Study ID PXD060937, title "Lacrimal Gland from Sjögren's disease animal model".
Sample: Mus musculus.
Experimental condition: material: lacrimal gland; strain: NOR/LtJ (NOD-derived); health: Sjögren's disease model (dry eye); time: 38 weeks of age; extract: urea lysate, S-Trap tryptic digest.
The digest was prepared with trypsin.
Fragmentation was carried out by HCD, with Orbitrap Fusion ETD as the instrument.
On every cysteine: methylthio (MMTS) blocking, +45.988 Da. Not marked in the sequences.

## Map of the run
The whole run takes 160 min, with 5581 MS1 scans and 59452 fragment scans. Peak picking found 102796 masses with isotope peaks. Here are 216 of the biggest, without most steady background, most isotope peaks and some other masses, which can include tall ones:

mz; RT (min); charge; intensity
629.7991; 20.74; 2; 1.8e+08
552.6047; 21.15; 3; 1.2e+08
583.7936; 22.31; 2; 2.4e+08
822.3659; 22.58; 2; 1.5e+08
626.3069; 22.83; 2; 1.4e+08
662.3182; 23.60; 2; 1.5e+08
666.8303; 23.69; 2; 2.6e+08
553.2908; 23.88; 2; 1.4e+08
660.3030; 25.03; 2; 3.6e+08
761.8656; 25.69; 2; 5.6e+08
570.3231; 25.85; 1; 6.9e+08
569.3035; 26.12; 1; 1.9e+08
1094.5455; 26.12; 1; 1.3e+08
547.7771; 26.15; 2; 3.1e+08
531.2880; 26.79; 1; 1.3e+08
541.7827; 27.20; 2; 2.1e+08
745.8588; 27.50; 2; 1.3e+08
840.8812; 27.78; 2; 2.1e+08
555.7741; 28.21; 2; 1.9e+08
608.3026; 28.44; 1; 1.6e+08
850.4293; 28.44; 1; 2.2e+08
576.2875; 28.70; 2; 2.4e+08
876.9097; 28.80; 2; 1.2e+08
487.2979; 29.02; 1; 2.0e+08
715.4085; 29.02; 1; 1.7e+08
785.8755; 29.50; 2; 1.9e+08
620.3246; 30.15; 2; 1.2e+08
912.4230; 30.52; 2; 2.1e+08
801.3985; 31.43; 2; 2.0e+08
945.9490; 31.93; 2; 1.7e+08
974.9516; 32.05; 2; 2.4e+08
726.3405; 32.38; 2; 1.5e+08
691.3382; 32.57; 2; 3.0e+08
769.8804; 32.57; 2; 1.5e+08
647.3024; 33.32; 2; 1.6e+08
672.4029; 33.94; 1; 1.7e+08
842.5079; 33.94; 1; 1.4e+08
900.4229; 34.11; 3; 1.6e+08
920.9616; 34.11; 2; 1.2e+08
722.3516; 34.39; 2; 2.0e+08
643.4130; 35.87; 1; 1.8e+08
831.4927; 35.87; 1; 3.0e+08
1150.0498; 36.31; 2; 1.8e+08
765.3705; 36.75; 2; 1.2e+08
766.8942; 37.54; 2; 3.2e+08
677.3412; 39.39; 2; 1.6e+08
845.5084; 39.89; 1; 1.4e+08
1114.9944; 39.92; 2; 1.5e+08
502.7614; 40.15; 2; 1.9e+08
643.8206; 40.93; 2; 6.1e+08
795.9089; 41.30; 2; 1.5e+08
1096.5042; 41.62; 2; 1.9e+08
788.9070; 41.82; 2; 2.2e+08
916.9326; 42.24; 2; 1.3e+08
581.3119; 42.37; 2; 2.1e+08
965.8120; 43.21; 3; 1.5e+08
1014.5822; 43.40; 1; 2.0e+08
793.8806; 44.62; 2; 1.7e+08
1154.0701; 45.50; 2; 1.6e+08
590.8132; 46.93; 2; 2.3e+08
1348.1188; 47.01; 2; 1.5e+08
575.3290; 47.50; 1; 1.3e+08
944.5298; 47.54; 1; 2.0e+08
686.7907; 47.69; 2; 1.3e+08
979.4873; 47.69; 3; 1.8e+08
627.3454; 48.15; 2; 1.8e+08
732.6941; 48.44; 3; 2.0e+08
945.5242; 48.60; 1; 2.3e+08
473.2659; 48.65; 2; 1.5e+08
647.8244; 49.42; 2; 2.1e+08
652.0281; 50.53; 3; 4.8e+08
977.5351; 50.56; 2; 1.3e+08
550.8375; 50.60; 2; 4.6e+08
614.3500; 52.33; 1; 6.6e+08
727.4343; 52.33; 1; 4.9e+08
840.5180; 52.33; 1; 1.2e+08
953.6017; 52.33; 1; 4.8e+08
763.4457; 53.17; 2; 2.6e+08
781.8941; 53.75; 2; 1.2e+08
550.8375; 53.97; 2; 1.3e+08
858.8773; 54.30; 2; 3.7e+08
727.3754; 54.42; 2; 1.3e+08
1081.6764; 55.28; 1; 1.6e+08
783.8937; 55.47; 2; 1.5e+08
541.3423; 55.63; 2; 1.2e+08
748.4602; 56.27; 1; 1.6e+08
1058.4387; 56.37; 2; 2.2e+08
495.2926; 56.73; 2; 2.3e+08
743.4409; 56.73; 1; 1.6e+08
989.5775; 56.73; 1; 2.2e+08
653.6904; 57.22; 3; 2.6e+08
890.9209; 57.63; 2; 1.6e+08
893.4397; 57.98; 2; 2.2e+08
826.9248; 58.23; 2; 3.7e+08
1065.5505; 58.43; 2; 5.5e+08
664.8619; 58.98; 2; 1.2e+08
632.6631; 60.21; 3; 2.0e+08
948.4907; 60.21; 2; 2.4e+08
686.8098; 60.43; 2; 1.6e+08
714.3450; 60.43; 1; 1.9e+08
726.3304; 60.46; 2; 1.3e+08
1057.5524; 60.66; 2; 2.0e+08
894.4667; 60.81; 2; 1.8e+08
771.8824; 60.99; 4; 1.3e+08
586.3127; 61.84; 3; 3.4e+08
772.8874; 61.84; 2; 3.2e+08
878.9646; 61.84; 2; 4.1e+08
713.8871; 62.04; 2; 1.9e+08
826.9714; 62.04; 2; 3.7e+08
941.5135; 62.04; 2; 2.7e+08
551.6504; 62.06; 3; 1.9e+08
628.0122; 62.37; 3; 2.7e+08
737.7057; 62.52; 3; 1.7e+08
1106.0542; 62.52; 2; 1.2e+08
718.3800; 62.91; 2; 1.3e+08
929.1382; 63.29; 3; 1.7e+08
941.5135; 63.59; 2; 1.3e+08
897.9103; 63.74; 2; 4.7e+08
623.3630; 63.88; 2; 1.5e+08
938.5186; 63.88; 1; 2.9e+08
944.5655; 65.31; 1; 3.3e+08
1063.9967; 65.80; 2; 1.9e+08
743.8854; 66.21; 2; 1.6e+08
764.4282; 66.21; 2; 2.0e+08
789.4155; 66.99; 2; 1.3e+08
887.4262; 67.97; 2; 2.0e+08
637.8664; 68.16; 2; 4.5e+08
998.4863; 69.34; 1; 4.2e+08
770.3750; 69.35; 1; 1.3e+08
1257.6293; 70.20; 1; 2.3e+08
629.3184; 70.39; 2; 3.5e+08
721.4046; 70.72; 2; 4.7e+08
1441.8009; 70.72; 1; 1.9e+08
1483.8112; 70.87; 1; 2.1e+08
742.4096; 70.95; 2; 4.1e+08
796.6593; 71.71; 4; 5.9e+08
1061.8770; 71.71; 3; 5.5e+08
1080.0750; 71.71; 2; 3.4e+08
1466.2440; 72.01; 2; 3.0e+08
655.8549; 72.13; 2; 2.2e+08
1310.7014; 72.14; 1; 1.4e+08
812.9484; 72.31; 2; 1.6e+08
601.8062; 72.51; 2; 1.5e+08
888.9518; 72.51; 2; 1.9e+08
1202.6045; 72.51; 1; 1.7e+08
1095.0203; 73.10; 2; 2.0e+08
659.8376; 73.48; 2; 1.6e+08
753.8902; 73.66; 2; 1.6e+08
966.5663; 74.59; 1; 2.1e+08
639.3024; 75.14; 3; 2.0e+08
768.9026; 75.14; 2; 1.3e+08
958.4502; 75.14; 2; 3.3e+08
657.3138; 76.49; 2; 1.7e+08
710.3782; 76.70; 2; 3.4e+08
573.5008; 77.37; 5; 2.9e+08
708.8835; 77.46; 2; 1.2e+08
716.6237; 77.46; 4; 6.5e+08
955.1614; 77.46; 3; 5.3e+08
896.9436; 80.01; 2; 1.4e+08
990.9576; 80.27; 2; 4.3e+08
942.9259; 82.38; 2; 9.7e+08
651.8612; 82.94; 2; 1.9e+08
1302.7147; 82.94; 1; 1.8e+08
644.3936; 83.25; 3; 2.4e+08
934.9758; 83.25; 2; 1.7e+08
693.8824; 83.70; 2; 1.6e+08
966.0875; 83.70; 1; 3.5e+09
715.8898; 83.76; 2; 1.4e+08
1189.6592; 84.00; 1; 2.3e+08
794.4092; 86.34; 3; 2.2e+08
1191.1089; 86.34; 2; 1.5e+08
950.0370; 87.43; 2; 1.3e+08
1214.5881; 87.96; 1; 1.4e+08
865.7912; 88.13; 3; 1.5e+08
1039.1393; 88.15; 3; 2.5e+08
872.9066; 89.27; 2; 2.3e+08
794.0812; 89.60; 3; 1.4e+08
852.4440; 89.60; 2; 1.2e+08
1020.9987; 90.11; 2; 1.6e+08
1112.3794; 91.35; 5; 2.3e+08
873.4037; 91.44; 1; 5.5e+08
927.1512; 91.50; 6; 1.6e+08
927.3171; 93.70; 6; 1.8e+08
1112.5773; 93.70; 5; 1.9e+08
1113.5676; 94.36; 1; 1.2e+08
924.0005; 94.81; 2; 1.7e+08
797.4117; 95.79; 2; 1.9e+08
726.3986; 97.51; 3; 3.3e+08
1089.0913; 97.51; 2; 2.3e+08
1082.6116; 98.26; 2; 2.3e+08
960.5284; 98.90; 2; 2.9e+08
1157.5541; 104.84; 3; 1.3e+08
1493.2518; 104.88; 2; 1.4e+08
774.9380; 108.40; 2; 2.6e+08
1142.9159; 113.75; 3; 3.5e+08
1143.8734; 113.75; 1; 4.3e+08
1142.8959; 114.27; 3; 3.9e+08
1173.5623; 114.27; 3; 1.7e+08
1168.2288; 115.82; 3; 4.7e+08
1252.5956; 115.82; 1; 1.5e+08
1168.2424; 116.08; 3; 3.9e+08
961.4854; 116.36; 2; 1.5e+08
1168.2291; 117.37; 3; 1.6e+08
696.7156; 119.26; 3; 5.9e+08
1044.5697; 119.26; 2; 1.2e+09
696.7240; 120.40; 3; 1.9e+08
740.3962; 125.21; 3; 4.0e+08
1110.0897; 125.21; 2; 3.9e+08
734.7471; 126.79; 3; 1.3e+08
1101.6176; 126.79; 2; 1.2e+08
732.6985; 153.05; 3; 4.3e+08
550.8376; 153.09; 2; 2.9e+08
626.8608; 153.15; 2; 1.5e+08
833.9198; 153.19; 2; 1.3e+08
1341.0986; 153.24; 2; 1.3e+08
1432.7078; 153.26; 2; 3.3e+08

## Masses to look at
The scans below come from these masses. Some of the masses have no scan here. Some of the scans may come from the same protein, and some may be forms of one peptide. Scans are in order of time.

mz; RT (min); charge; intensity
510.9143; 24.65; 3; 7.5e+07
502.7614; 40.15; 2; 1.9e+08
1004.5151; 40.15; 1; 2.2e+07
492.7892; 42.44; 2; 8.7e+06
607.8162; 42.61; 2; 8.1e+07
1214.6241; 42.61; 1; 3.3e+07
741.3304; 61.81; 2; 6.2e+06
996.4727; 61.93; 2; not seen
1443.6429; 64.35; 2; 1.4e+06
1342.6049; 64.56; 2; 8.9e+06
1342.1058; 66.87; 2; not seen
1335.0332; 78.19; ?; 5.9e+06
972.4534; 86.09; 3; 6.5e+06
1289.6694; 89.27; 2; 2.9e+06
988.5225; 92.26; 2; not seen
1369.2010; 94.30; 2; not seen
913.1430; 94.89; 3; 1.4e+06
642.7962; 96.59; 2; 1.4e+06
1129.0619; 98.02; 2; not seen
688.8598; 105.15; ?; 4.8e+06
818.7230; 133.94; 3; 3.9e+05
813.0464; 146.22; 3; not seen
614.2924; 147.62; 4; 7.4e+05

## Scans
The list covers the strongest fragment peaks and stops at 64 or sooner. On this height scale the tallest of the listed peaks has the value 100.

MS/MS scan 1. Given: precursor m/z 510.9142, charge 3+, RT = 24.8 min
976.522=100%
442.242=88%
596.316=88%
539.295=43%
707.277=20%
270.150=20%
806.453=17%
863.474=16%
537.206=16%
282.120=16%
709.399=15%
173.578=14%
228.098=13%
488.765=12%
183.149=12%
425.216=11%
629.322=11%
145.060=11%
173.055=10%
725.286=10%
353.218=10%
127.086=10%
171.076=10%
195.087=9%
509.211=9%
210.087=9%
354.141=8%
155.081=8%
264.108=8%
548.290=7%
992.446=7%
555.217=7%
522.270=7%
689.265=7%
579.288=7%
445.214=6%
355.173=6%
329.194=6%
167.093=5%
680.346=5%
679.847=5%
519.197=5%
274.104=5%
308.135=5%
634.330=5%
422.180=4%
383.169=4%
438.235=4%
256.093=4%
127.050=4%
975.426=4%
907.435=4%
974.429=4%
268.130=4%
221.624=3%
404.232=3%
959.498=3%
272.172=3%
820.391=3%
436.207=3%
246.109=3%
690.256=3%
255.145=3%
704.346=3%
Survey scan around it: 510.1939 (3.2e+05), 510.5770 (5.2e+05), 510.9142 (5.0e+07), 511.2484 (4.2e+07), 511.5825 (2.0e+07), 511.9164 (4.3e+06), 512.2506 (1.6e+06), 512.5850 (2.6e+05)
What it could be:
- CQNYGILPVNHAR	low, 55%
- something else	low, 45%
From: Ubiquitin-like modifier-activating enzyme 7 (Uba7, Q9DBK7), if the peptide is right
Interpreted peaks:
596.316	y5
806.453	y7
725.286	b6
707.277	b6-H2O

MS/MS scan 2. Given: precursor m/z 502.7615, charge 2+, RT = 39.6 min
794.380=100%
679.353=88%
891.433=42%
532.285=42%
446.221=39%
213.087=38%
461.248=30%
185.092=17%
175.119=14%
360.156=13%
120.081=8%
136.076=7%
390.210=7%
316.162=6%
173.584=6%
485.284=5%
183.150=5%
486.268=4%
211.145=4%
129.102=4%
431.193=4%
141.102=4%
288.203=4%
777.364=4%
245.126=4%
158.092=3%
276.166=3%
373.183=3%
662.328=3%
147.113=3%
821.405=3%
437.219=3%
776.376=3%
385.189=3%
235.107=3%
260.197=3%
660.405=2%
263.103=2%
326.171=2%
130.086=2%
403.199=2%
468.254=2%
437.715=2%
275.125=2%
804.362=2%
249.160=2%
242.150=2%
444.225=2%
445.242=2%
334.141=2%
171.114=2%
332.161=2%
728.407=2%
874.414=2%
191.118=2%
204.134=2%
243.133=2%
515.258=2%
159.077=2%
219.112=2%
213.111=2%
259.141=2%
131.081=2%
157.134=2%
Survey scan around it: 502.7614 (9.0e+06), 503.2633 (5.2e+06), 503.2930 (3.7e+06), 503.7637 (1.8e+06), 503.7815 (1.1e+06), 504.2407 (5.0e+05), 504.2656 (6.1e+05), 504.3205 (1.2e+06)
What it could be:
- IPDFAANTR	very high, 99%
From: Lacrein (Gm1553, Q66VB7)
Interpreted peaks:
175.119	y1
276.166	y2
390.210	y3
461.248	y4
532.285	y5
679.353	y6
794.380	y7
891.433	y8
446.221	y8++
211.145	b2
326.171	b3
158.092	y1-NH3
259.141	y2-NH3
373.183	y3-NH3
444.225	y4-NH3
515.258	y5-NH3
662.328	y6-NH3
776.376	y7-H2O
874.414	y8-NH3
437.219	y8-H2O++
183.150	a2
185.092	internal PD-CO
191.118	internal FA-CO
213.087	internal PD
219.112	internal FA
235.107	internal DF-CO
263.103	internal DF
334.141	internal DFA
360.156	internal PDF
431.193	internal PDFA
120.081	imm. F

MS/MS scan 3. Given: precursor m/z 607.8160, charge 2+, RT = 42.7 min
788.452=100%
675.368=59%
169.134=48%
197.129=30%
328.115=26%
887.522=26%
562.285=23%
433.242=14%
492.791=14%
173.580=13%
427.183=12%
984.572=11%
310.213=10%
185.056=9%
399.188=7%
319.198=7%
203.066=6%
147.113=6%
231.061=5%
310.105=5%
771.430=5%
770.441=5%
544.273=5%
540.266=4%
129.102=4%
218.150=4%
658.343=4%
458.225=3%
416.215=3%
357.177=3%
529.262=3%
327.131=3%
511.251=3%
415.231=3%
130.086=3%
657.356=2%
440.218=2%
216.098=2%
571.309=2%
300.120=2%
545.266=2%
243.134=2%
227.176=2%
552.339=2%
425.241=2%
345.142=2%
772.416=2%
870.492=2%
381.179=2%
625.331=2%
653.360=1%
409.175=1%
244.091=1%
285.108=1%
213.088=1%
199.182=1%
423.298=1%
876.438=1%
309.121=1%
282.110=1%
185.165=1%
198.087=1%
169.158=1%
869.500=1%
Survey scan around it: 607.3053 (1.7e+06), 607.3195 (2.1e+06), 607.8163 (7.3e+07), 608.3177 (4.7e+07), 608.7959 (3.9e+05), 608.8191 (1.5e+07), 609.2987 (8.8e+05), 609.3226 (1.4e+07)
What it could be:
- DDPVILENTAK	very high, 99%
From: ABPA20 (Scgb1b20, E9PWZ2)
Interpreted peaks:
147.113	y1
218.150	y2
319.198	y3
433.242	y4
562.285	y5
675.368	y6
788.452	y7
887.522	y8
984.572	y9
492.791	y9++
231.061	b2
328.115	b3
427.183	b4
540.266	b5
129.102	y1-H2O
130.086	y1-NH3
415.231	y4-H2O
416.215	y4-NH3
544.273	y5-H2O
657.356	y6-H2O
658.343	y6-NH3
770.441	y7-H2O
771.430	y7-NH3
870.492	y8-NH3
310.105	b3-H2O
409.175	b4-H2O
203.066	a2
300.120	a3
399.188	a4
169.134	internal PV-CO
197.129	internal PV
198.087	internal NT-H2O
199.182	internal IL-CO
213.088	internal DP
216.098	internal NT
227.176	internal IL
243.134	internal LE
244.091	internal EN
310.213	internal PVI
327.131	internal ENT-H2O
345.142	internal ENT
357.177	internal LEN
423.298	internal PVIL
425.241	internal DPVI
458.225	internal LENT
552.339	internal PVILE

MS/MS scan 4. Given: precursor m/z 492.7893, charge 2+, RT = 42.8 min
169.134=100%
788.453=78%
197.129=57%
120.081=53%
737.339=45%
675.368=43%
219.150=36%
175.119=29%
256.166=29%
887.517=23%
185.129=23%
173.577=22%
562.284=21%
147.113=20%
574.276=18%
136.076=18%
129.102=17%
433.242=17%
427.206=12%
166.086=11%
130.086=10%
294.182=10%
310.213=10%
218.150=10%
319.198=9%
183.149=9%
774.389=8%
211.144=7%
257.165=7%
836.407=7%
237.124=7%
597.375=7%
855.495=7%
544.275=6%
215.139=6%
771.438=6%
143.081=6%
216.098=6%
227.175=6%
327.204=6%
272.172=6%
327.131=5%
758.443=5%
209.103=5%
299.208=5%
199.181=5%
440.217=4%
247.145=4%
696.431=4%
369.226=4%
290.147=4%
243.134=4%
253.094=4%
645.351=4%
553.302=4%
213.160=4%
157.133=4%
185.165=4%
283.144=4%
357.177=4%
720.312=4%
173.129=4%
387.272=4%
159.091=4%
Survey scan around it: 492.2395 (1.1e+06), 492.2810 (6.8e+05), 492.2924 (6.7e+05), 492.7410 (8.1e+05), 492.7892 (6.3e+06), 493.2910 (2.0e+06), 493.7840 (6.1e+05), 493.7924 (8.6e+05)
Against scan 3, the neutral mass is about 230.05 Da lighter. Shared peaks include that scan's y1, y2, y3, y4, y5, y6, y7 and y8. Shifted by that mass: scan 3's b4 to 197.129 (b2 here), b5 to 310.213 (b3 here).
What it could be:
- PVILENTAK	very high, 99%
From: ABPA20 (Scgb1b20, E9PWZ2)
Interpreted peaks:
147.113	y1
218.150	y2
319.198	y3
433.242	y4
562.284	y5
675.368	y6
788.453	y7
887.517	y8
197.129	b2
310.213	b3
129.102	y1-H2O
130.086	y1-NH3
544.275	y5-H2O
169.134	a2
185.165	internal VI-CO
199.181	internal IL-CO
213.160	internal VI
215.139	internal LE-CO
216.098	internal NT
227.175	internal IL
243.134	internal LE
357.177	internal LEN

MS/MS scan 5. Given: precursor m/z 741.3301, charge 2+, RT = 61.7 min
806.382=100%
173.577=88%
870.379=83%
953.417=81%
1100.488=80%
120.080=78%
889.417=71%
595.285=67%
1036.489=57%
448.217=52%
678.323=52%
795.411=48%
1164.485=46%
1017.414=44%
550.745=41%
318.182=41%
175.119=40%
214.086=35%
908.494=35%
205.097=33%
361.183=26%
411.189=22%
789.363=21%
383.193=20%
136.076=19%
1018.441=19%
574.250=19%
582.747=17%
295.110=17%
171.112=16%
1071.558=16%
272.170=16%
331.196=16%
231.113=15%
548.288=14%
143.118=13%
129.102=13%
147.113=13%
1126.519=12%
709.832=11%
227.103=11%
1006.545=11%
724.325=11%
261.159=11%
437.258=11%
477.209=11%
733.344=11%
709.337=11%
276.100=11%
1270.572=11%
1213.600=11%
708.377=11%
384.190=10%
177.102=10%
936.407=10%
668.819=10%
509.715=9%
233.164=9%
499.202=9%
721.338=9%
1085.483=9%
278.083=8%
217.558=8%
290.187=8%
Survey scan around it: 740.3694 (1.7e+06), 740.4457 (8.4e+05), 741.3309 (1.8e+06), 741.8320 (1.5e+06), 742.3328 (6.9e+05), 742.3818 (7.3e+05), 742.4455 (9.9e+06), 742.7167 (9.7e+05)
What it could be:
- FGIFM[+15.9949]QM[+15.9949]FSGER	very high, 99%
From: Lacrein (Gm1553, Q66VB7)
Interpreted peaks:
175.119	y1
361.183	y3
448.217	y4
595.285	y5
870.379	y7
1017.414	y8
1164.485	y9
582.747	y9++
205.097	b2
318.182	b3
678.323	y6-CH4SO
806.382	y7-CH4SO
953.417	y8-CH4SO
1100.488	y9-CH4SO
550.745	y9-CH4SO++
548.288	b5-CH4SO
177.102	a2
290.187	a3
709.337	precursor-CH4SO++
120.080	imm. F

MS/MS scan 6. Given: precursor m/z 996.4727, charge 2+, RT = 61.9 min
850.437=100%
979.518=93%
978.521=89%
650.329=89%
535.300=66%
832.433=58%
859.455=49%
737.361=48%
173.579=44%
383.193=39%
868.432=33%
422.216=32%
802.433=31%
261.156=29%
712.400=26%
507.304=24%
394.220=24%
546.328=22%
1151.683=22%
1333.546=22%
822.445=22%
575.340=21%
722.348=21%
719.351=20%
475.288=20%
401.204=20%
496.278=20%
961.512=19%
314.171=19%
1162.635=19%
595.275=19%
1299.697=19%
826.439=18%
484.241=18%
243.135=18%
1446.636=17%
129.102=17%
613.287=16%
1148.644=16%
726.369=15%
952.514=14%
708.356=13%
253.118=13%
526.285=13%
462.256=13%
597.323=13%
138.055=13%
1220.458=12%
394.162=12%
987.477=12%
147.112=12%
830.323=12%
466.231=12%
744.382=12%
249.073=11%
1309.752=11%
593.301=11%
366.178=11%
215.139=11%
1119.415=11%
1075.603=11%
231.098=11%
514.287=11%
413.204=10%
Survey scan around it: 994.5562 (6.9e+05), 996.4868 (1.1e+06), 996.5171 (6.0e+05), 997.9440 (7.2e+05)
What it could be:
- VCIDSEHSSDTLLATLNK	high, 90%
From: Copper transport protein ATOX1 (Atox1, O08997)
Interpreted peaks:
147.112	y1
261.156	y2
475.288	y4
546.328	y5
1075.603	y10
1162.635	y11
1299.697	y12
249.073	b2
830.323	b7
1119.415	b10
1220.458	b11
1333.546	b12
1446.636	b13
129.102	y1-H2O
987.477	precursor-H2O++

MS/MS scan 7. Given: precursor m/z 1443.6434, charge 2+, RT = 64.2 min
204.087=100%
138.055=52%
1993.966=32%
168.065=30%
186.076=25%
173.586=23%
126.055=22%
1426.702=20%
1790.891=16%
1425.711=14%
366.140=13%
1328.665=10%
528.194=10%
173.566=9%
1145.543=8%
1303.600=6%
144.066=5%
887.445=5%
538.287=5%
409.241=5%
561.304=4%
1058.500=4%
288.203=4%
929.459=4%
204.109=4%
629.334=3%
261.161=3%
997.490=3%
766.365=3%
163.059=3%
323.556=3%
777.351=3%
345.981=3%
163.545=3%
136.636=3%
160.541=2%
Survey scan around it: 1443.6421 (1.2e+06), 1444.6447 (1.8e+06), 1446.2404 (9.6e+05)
What it could be:
- LFLN[+1095.3966]GTSEEYVEYVK	high, 90%
From: ABPA20 (Scgb1b20, E9PWZ2)
Interpreted peaks:
409.241	y3
538.287	y4
929.459	y7
1058.500	y8
1145.543	y9
1303.600	y11
261.161	b2
629.334	b6-NH3
138.055	HexNAc fragment
144.066	HexNAc fragment
168.065	HexNAc-2H2O
186.076	HexNAc-H2O
204.087	HexNAc
366.140	HexHexNAc
528.194	Hex2HexNAc
997.490	Y1++
1790.891	Y0
1993.966	Y1

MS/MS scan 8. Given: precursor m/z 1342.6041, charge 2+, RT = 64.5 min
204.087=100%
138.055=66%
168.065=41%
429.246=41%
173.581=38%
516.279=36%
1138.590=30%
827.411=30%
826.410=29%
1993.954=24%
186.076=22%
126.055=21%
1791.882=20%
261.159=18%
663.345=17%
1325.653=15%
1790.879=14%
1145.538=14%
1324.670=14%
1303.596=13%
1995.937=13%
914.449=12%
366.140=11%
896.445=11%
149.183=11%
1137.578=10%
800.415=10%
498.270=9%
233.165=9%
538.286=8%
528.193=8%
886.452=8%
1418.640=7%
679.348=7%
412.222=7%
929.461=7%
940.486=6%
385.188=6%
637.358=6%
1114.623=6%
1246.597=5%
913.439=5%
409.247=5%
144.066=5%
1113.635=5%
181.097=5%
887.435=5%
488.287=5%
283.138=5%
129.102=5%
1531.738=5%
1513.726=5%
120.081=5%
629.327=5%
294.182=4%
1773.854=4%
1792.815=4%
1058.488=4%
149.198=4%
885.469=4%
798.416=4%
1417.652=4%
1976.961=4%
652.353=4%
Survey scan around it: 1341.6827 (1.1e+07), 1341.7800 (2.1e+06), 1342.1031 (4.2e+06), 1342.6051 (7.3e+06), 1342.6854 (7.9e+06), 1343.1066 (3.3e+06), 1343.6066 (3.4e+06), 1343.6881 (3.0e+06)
What it could be:
- LFLN[+892.3172]GTSEEYVEYVK isolated at M+1	high, 90%
From: ABPA20 (Scgb1b20, E9PWZ2)
Interpreted peaks:
409.247	y3
538.286	y4
637.358	y5
800.415	y6
929.461	y7
1058.488	y8
1145.538	y9
1246.597	y10
1303.596	y11
1417.652	y12
261.159	b2
488.287	b4
129.102	y1-H2O
1513.726	y13-NH3
629.327	b6-NH3
233.165	a2
138.055	HexNAc fragment
144.066	HexNAc fragment
168.065	HexNAc-2H2O
186.076	HexNAc-H2O
204.087	HexNAc
366.140	HexHexNAc
528.193	Hex2HexNAc
1790.879	Y0
1993.954	Y1
120.081	imm. F
1791.882	Y0 M+1

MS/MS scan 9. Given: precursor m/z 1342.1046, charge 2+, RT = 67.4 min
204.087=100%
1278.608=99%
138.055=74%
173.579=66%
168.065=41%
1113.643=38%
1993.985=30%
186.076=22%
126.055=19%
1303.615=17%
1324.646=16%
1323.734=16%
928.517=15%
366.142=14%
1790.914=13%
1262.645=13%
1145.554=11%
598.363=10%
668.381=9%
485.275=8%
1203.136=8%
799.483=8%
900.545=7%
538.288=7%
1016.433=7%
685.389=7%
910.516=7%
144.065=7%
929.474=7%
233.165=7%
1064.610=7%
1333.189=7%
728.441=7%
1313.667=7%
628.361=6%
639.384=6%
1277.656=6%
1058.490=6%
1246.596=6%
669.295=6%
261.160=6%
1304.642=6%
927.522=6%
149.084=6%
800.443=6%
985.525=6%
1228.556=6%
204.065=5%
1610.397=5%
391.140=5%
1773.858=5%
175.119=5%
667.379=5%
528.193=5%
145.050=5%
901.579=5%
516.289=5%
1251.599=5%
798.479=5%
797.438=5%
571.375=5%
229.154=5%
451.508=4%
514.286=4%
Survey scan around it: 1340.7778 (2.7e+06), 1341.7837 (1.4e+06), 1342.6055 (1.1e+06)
What it could be:
- LFLN[+892.3172]GTSEEYVEYVK	high, 90%
From: ABPA20 (Scgb1b20, E9PWZ2)
Interpreted peaks:
538.288	y4
929.474	y7
1058.490	y8
1145.554	y9
1246.596	y10
1303.615	y11
261.160	b2
229.154	y2-NH3
1228.556	y10-H2O
233.165	a2
138.055	HexNAc fragment
144.065	HexNAc fragment
168.065	HexNAc-2H2O
186.076	HexNAc-H2O
204.087	HexNAc
366.142	HexHexNAc
528.193	Hex2HexNAc
1790.914	Y0
1993.985	Y1

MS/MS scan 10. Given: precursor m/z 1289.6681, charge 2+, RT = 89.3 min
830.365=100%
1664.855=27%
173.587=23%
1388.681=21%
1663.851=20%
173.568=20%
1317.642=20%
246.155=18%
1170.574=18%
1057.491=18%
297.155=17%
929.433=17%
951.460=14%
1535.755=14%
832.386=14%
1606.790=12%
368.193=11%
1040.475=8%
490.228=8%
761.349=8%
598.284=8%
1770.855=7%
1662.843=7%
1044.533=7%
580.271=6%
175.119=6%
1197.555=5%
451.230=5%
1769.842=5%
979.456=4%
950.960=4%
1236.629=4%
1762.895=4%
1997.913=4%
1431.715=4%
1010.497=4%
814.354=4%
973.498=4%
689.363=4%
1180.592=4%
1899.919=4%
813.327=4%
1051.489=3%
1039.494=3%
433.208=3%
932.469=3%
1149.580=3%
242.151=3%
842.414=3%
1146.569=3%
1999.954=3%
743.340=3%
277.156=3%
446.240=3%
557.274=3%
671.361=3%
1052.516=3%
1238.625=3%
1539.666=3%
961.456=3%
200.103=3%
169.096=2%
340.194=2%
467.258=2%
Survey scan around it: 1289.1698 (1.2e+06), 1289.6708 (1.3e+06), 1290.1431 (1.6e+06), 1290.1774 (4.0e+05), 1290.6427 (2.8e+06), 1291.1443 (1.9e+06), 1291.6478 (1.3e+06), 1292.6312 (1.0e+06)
What it could be:
- ELGAFGLQVPSELGGLGLSNTQYAR isolated at M+1	very low, 35%
- ELGAFGLQVPSELGGLGLSN[+0.9840]TQYAR	very low, 15%
- ELGAFGLQVPSELGGLGLSNTQ[+0.9840]YAR	very low, 5%
- something else	low, 45%
From: Very long-chain specific acyl-CoA dehydrogenase, mitochondrial (Acadvl, P50544), if the peptide is right
Interpreted peaks under the best match:
175.119	y1
246.155	y2
1236.629	y12
1662.843	y16
557.274	b6-H2O
1663.851	y16 M+1
1664.855	y16 M+2

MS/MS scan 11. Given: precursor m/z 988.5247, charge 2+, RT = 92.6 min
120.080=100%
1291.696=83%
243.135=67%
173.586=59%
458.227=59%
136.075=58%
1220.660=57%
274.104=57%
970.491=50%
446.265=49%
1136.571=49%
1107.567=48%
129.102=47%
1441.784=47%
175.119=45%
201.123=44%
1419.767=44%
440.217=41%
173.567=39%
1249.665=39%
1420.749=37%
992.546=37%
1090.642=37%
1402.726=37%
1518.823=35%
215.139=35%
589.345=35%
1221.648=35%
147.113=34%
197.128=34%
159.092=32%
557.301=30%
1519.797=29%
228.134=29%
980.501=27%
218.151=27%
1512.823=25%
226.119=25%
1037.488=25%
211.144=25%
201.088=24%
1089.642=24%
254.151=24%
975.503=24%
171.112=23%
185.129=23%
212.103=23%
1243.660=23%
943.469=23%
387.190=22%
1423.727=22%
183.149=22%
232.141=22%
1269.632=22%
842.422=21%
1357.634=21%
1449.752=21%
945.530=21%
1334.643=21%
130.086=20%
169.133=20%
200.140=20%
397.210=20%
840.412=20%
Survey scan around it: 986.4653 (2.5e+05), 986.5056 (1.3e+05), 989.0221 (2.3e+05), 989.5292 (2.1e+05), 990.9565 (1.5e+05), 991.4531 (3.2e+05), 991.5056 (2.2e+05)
What it could be:
- SGELAVQALDQFATVVEAK	very high, 99%
From: Very long-chain specific acyl-CoA dehydrogenase, mitochondrial (Acadvl, P50544)
Interpreted peaks:
147.113	y1
218.151	y2
446.265	y4
992.546	y9
1107.567	y10
1220.660	y11
1291.696	y12
1419.767	y13
1518.823	y14
274.104	b3
387.190	b4
458.227	b5
557.301	b6
129.102	y1-H2O
130.086	y1-NH3
200.140	y2-H2O
201.123	y2-NH3
1402.726	y13-NH3
440.217	b5-H2O
120.080	imm. F

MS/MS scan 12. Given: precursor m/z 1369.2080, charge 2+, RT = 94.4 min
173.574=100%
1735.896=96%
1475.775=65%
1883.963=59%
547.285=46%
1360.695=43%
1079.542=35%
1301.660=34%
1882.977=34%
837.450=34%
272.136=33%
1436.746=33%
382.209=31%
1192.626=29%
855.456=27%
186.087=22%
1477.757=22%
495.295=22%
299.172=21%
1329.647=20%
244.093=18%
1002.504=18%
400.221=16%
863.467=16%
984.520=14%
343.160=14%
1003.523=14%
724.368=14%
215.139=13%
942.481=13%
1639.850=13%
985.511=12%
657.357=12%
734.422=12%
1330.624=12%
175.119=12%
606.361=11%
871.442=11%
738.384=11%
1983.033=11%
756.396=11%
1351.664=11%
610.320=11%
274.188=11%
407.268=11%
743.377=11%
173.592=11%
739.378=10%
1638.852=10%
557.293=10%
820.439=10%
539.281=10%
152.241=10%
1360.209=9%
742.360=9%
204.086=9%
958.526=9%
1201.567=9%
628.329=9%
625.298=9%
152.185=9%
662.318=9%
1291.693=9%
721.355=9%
What it could be:
- GQLTIDQVFPYPSVLSEEQAQFLK	very high, 99%
From: Very long-chain specific acyl-CoA dehydrogenase, mitochondrial (Acadvl, P50544)
Interpreted peaks:
407.268	y3
606.361	y5
734.422	y6
863.467	y7
1079.542	y9
1192.626	y10
1291.693	y11
1475.775	y13
738.384	y13++
1638.852	y14
1735.896	y15
1882.977	y16
186.087	b2
299.172	b3
400.221	b4
628.329	b6
756.396	b7
855.456	b8
382.209	b4-H2O
495.295	b5-H2O
610.320	b6-H2O
837.450	b8-H2O
984.520	b9-H2O
985.511	b9-NH3
1360.209	precursor-H2O++
1360.695	precursor-NH3++
215.139	internal LT
244.093	internal DQ
343.160	internal DQV
1639.850	y14 M+1

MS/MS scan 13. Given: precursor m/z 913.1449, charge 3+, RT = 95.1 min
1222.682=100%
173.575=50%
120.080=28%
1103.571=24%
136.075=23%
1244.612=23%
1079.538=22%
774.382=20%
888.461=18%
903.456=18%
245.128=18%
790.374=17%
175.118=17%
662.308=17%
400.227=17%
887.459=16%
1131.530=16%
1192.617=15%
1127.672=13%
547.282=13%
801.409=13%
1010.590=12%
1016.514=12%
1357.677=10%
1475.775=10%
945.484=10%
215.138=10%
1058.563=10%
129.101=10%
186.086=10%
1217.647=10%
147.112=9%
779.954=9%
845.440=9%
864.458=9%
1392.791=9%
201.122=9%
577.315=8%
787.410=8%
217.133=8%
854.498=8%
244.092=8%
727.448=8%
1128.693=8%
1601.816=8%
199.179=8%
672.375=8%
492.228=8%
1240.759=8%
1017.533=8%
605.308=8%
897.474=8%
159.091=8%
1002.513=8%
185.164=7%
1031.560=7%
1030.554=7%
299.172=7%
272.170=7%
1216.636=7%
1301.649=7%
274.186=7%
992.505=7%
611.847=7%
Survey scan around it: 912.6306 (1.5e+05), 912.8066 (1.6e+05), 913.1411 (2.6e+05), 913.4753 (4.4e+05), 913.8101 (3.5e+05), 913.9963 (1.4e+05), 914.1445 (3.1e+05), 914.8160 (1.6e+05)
The same neutral mass as scan 12, at another charge. The peaks in common include that scan's b2, b3, y9, y10 and y13.
What it could be:
- GQLTIDQVFPYPSVLSEEQAQFLK	high, 90%
From: Very long-chain specific acyl-CoA dehydrogenase, mitochondrial (Acadvl, P50544)
Interpreted peaks:
147.112	y1
992.505	y8
1079.538	y9
1192.617	y10
1475.775	y13
186.086	b2
299.172	b3
1002.513	b9
129.101	y1-H2O
845.440	y7-H2O
1244.612	b11-H2O
120.080	imm. F
136.075	imm. Y
Likely also present: RNDFQLIGIQDGYLSLLQDSGEVR [z=3] - y1 175.118, y2 274.186, y5 547.282, y6 662.308, y8 903.456, y10 1103.571, b12 1357.677

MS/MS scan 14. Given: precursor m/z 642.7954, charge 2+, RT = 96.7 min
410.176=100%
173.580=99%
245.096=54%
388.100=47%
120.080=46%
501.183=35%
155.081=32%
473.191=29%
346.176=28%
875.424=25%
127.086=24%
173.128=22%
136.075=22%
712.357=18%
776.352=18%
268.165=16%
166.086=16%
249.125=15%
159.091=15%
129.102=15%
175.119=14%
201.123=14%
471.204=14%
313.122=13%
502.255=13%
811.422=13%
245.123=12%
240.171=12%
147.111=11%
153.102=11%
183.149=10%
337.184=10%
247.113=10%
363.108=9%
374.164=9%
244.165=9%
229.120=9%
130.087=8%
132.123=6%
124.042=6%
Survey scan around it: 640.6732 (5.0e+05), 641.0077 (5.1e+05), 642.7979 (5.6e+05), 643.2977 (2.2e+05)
What it could be:
- GPLCLVM[+15.9949]VPM[+15.9949]F	very high, 99%
From: Lacrein (Gm1553, Q66VB7)
Interpreted peaks:
166.086	y1
313.122	y2
410.176	y3
155.081	b2
268.165	b3
776.352	b7
875.424	b8
249.125	y2-CH4SO
346.176	y3-CH4SO
712.357	b7-CH4SO
811.422	b8-CH4SO
127.086	a2
240.171	a3
120.080	imm. F

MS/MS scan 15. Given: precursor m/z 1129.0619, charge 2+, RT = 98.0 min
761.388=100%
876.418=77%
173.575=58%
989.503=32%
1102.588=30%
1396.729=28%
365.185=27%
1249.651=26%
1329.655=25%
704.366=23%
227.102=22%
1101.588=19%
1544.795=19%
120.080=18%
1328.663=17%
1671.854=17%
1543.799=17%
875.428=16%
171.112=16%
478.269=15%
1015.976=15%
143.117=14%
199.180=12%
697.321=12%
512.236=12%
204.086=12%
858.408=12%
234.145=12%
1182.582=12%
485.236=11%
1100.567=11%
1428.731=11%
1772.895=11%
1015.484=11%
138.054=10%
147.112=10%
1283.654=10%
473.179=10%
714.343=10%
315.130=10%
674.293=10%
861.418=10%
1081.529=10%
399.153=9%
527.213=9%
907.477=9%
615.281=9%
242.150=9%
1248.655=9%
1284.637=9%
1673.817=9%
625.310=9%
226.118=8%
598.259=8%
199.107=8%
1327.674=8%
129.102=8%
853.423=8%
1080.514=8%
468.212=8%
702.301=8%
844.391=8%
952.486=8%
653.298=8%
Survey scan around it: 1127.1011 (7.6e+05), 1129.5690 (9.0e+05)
What it could be: unidentified

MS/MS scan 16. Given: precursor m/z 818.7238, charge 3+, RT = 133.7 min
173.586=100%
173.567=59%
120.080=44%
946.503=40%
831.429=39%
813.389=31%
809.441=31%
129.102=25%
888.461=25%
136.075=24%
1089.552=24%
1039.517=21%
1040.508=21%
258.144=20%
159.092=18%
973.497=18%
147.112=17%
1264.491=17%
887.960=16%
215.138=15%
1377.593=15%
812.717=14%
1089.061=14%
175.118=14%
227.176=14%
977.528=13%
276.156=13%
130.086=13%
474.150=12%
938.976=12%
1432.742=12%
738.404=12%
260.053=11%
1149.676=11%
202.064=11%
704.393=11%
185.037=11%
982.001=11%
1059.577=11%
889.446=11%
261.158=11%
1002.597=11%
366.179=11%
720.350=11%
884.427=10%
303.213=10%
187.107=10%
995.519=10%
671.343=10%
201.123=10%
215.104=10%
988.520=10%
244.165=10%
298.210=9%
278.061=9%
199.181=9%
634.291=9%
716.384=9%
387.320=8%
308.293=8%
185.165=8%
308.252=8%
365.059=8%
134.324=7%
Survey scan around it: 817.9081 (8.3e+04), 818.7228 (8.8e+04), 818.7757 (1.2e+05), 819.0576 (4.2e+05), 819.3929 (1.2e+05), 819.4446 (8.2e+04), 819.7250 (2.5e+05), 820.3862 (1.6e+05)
What it could be:
- QCVDSTLTEEDKIHATTFIEK	very high, 99%
From: ABPA20 (Scgb1b20, E9PWZ2)
Interpreted peaks:
147.112	y1
276.156	y2
738.404	y6
809.441	y7
946.503	y8
1059.577	y9
716.384	y12++
831.429	y14++
887.960	y15++
982.001	y17++
1039.517	y18++
1089.061	y19++
278.061	b2
129.102	y1-H2O
130.086	y1-NH3
258.144	y2-H2O
973.497	y17-NH3++
260.053	b2-H2O
474.150	b4-H2O
1377.593	b12-H2O
812.717	precursor-H2O+++
120.080	imm. F
888.461	y15++ M+1

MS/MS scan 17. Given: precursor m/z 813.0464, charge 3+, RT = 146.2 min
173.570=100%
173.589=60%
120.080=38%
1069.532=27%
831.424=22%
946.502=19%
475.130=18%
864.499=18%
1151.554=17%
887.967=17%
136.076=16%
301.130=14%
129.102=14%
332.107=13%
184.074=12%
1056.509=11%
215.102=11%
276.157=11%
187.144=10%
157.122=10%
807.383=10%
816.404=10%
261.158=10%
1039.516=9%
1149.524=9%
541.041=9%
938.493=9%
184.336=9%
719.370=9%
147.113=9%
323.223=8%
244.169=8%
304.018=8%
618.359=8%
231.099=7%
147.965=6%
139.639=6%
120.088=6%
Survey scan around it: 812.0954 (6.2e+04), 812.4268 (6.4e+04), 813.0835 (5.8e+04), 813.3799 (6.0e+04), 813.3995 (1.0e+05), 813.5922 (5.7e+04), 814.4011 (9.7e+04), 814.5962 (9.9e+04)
Against scan 16, the neutral mass is about 17.03 Da lighter. The peaks in common include that scan's y1, y2, y8, y14++, y15++ and y18++.
What it could be:
- [-17.0265]-QCVDSTLTEEDKIHATTFIEK	high, 90%
From: ABPA20 (Scgb1b20, E9PWZ2)
Interpreted peaks:
147.113	y1
276.157	y2
946.502	y8
831.424	y14++
887.967	y15++
938.493	y16++
1039.516	y18++
475.130	b4
129.102	y1-H2O
332.107	a3
120.080	imm. F

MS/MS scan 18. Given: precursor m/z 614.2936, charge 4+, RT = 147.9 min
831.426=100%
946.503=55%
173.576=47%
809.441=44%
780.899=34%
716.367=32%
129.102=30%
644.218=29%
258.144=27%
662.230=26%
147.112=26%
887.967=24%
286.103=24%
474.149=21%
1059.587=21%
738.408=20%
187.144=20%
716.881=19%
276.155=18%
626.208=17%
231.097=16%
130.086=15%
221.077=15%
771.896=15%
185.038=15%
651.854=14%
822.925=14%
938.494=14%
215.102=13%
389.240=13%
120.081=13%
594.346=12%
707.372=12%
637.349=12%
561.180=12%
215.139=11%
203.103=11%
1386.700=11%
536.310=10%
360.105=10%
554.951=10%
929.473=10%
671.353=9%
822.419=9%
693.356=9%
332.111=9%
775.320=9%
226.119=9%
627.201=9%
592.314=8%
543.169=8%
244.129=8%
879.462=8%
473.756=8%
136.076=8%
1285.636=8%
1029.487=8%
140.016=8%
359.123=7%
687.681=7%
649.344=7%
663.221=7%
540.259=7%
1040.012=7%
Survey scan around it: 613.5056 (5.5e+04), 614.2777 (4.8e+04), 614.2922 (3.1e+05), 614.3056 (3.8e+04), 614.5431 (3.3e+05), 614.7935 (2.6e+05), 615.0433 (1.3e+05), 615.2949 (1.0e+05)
The same neutral mass as scan 16, in a different charge state, but 14 min later. The peaks in common include that scan's y1, y2, y6, y7, y8, y9, y14++ and y15++.
What it could be:
- QCVDSTLTEEDKIHATTFIEK	very high, 99%
From: ABPA20 (Scgb1b20, E9PWZ2)
Interpreted peaks:
147.112	y1
276.155	y2
389.240	y3
536.310	y4
637.349	y5
738.408	y6
809.441	y7
946.503	y8
473.756	y8++
1059.587	y9
594.346	y10++
651.854	y11++
780.899	y13++
831.426	y14++
887.967	y15++
592.314	y15+++
938.494	y16++
693.356	y18+++
129.102	y1-H2O
130.086	y1-NH3
258.144	y2-H2O
929.473	y8-NH3
707.372	y12-H2O++
771.896	y13-H2O++
822.419	y14-H2O++
879.462	y15-NH3++
359.123	b3-H2O
360.105	b3-NH3
474.149	b4-H2O
561.180	b5-H2O
662.230	b6-H2O
663.221	b6-NH3
775.320	b7-H2O
187.144	internal TL-CO
203.103	internal TT
215.102	internal VD
215.139	internal TL
231.097	internal TE
244.129	internal DK
120.081	imm. F
822.925	y14-H2O++ M+1

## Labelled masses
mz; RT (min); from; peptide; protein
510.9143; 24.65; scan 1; CQNYGILPVNHAR (uncertain); Uba7, if the peptide is right
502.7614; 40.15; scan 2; IPDFAANTR; Lacrein (Q66VB7)
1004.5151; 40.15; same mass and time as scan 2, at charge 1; IPDFAANTR; Lacrein (Q66VB7)
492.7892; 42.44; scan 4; PVILENTAK; Scgb1b20
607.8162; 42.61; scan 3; DDPVILENTAK; Scgb1b20
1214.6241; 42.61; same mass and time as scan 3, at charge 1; DDPVILENTAK; Scgb1b20
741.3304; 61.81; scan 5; FGIFM[+15.9949]QM[+15.9949]FSGER; Lacrein (Q66VB7)
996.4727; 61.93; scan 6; VCIDSEHSSDTLLATLNK; Atox1
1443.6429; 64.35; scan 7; LFLN[+1095.3966]GTSEEYVEYVK; Scgb1b20
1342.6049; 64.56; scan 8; LFLN[+892.3172]GTSEEYVEYVK isolated at M+1; Scgb1b20
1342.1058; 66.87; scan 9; LFLN[+892.3172]GTSEEYVEYVK; Scgb1b20
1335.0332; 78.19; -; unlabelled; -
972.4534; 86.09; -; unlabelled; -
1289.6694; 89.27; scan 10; ELGAFGLQVPSELGGLGLSNTQYAR isolated at M+1 (only a guess); Acadvl, if the peptide is right
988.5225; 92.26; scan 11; SGELAVQALDQFATVVEAK; Acadvl
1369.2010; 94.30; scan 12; GQLTIDQVFPYPSVLSEEQAQFLK; Acadvl
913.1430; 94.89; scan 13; GQLTIDQVFPYPSVLSEEQAQFLK; Acadvl
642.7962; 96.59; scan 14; GPLCLVM[+15.9949]VPM[+15.9949]F; Lacrein (Q66VB7)
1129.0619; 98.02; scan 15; unlabelled; -
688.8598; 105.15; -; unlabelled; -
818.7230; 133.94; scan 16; QCVDSTLTEEDKIHATTFIEK; Scgb1b20
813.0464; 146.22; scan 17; [-17.0265]-QCVDSTLTEEDKIHATTFIEK; Scgb1b20
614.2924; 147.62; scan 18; QCVDSTLTEEDKIHATTFIEK; Scgb1b20

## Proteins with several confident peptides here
- Scans 2, 5 and 14: 3 peptides of Lacrein (Gm1553, Q66VB7). These scans cover residues 50-58, 67-78 and 84-94 of its 94 residues.
- Scans 3, 4, 7, 8, 9, 16, 17 and 18: 4 peptides of ABPA20 (Scgb1b20, E9PWZ2). These scans cover residues 35-49, 53-63 and 66-86 of its 93 residues.
- Scans 11, 12 and 13: 2 peptides of Very long-chain specific acyl-CoA dehydrogenase, mitochondrial (Acadvl, P50544). These scans cover residues 81-104 and 533-551 of its 656 residues. Scan 10 may belong here too.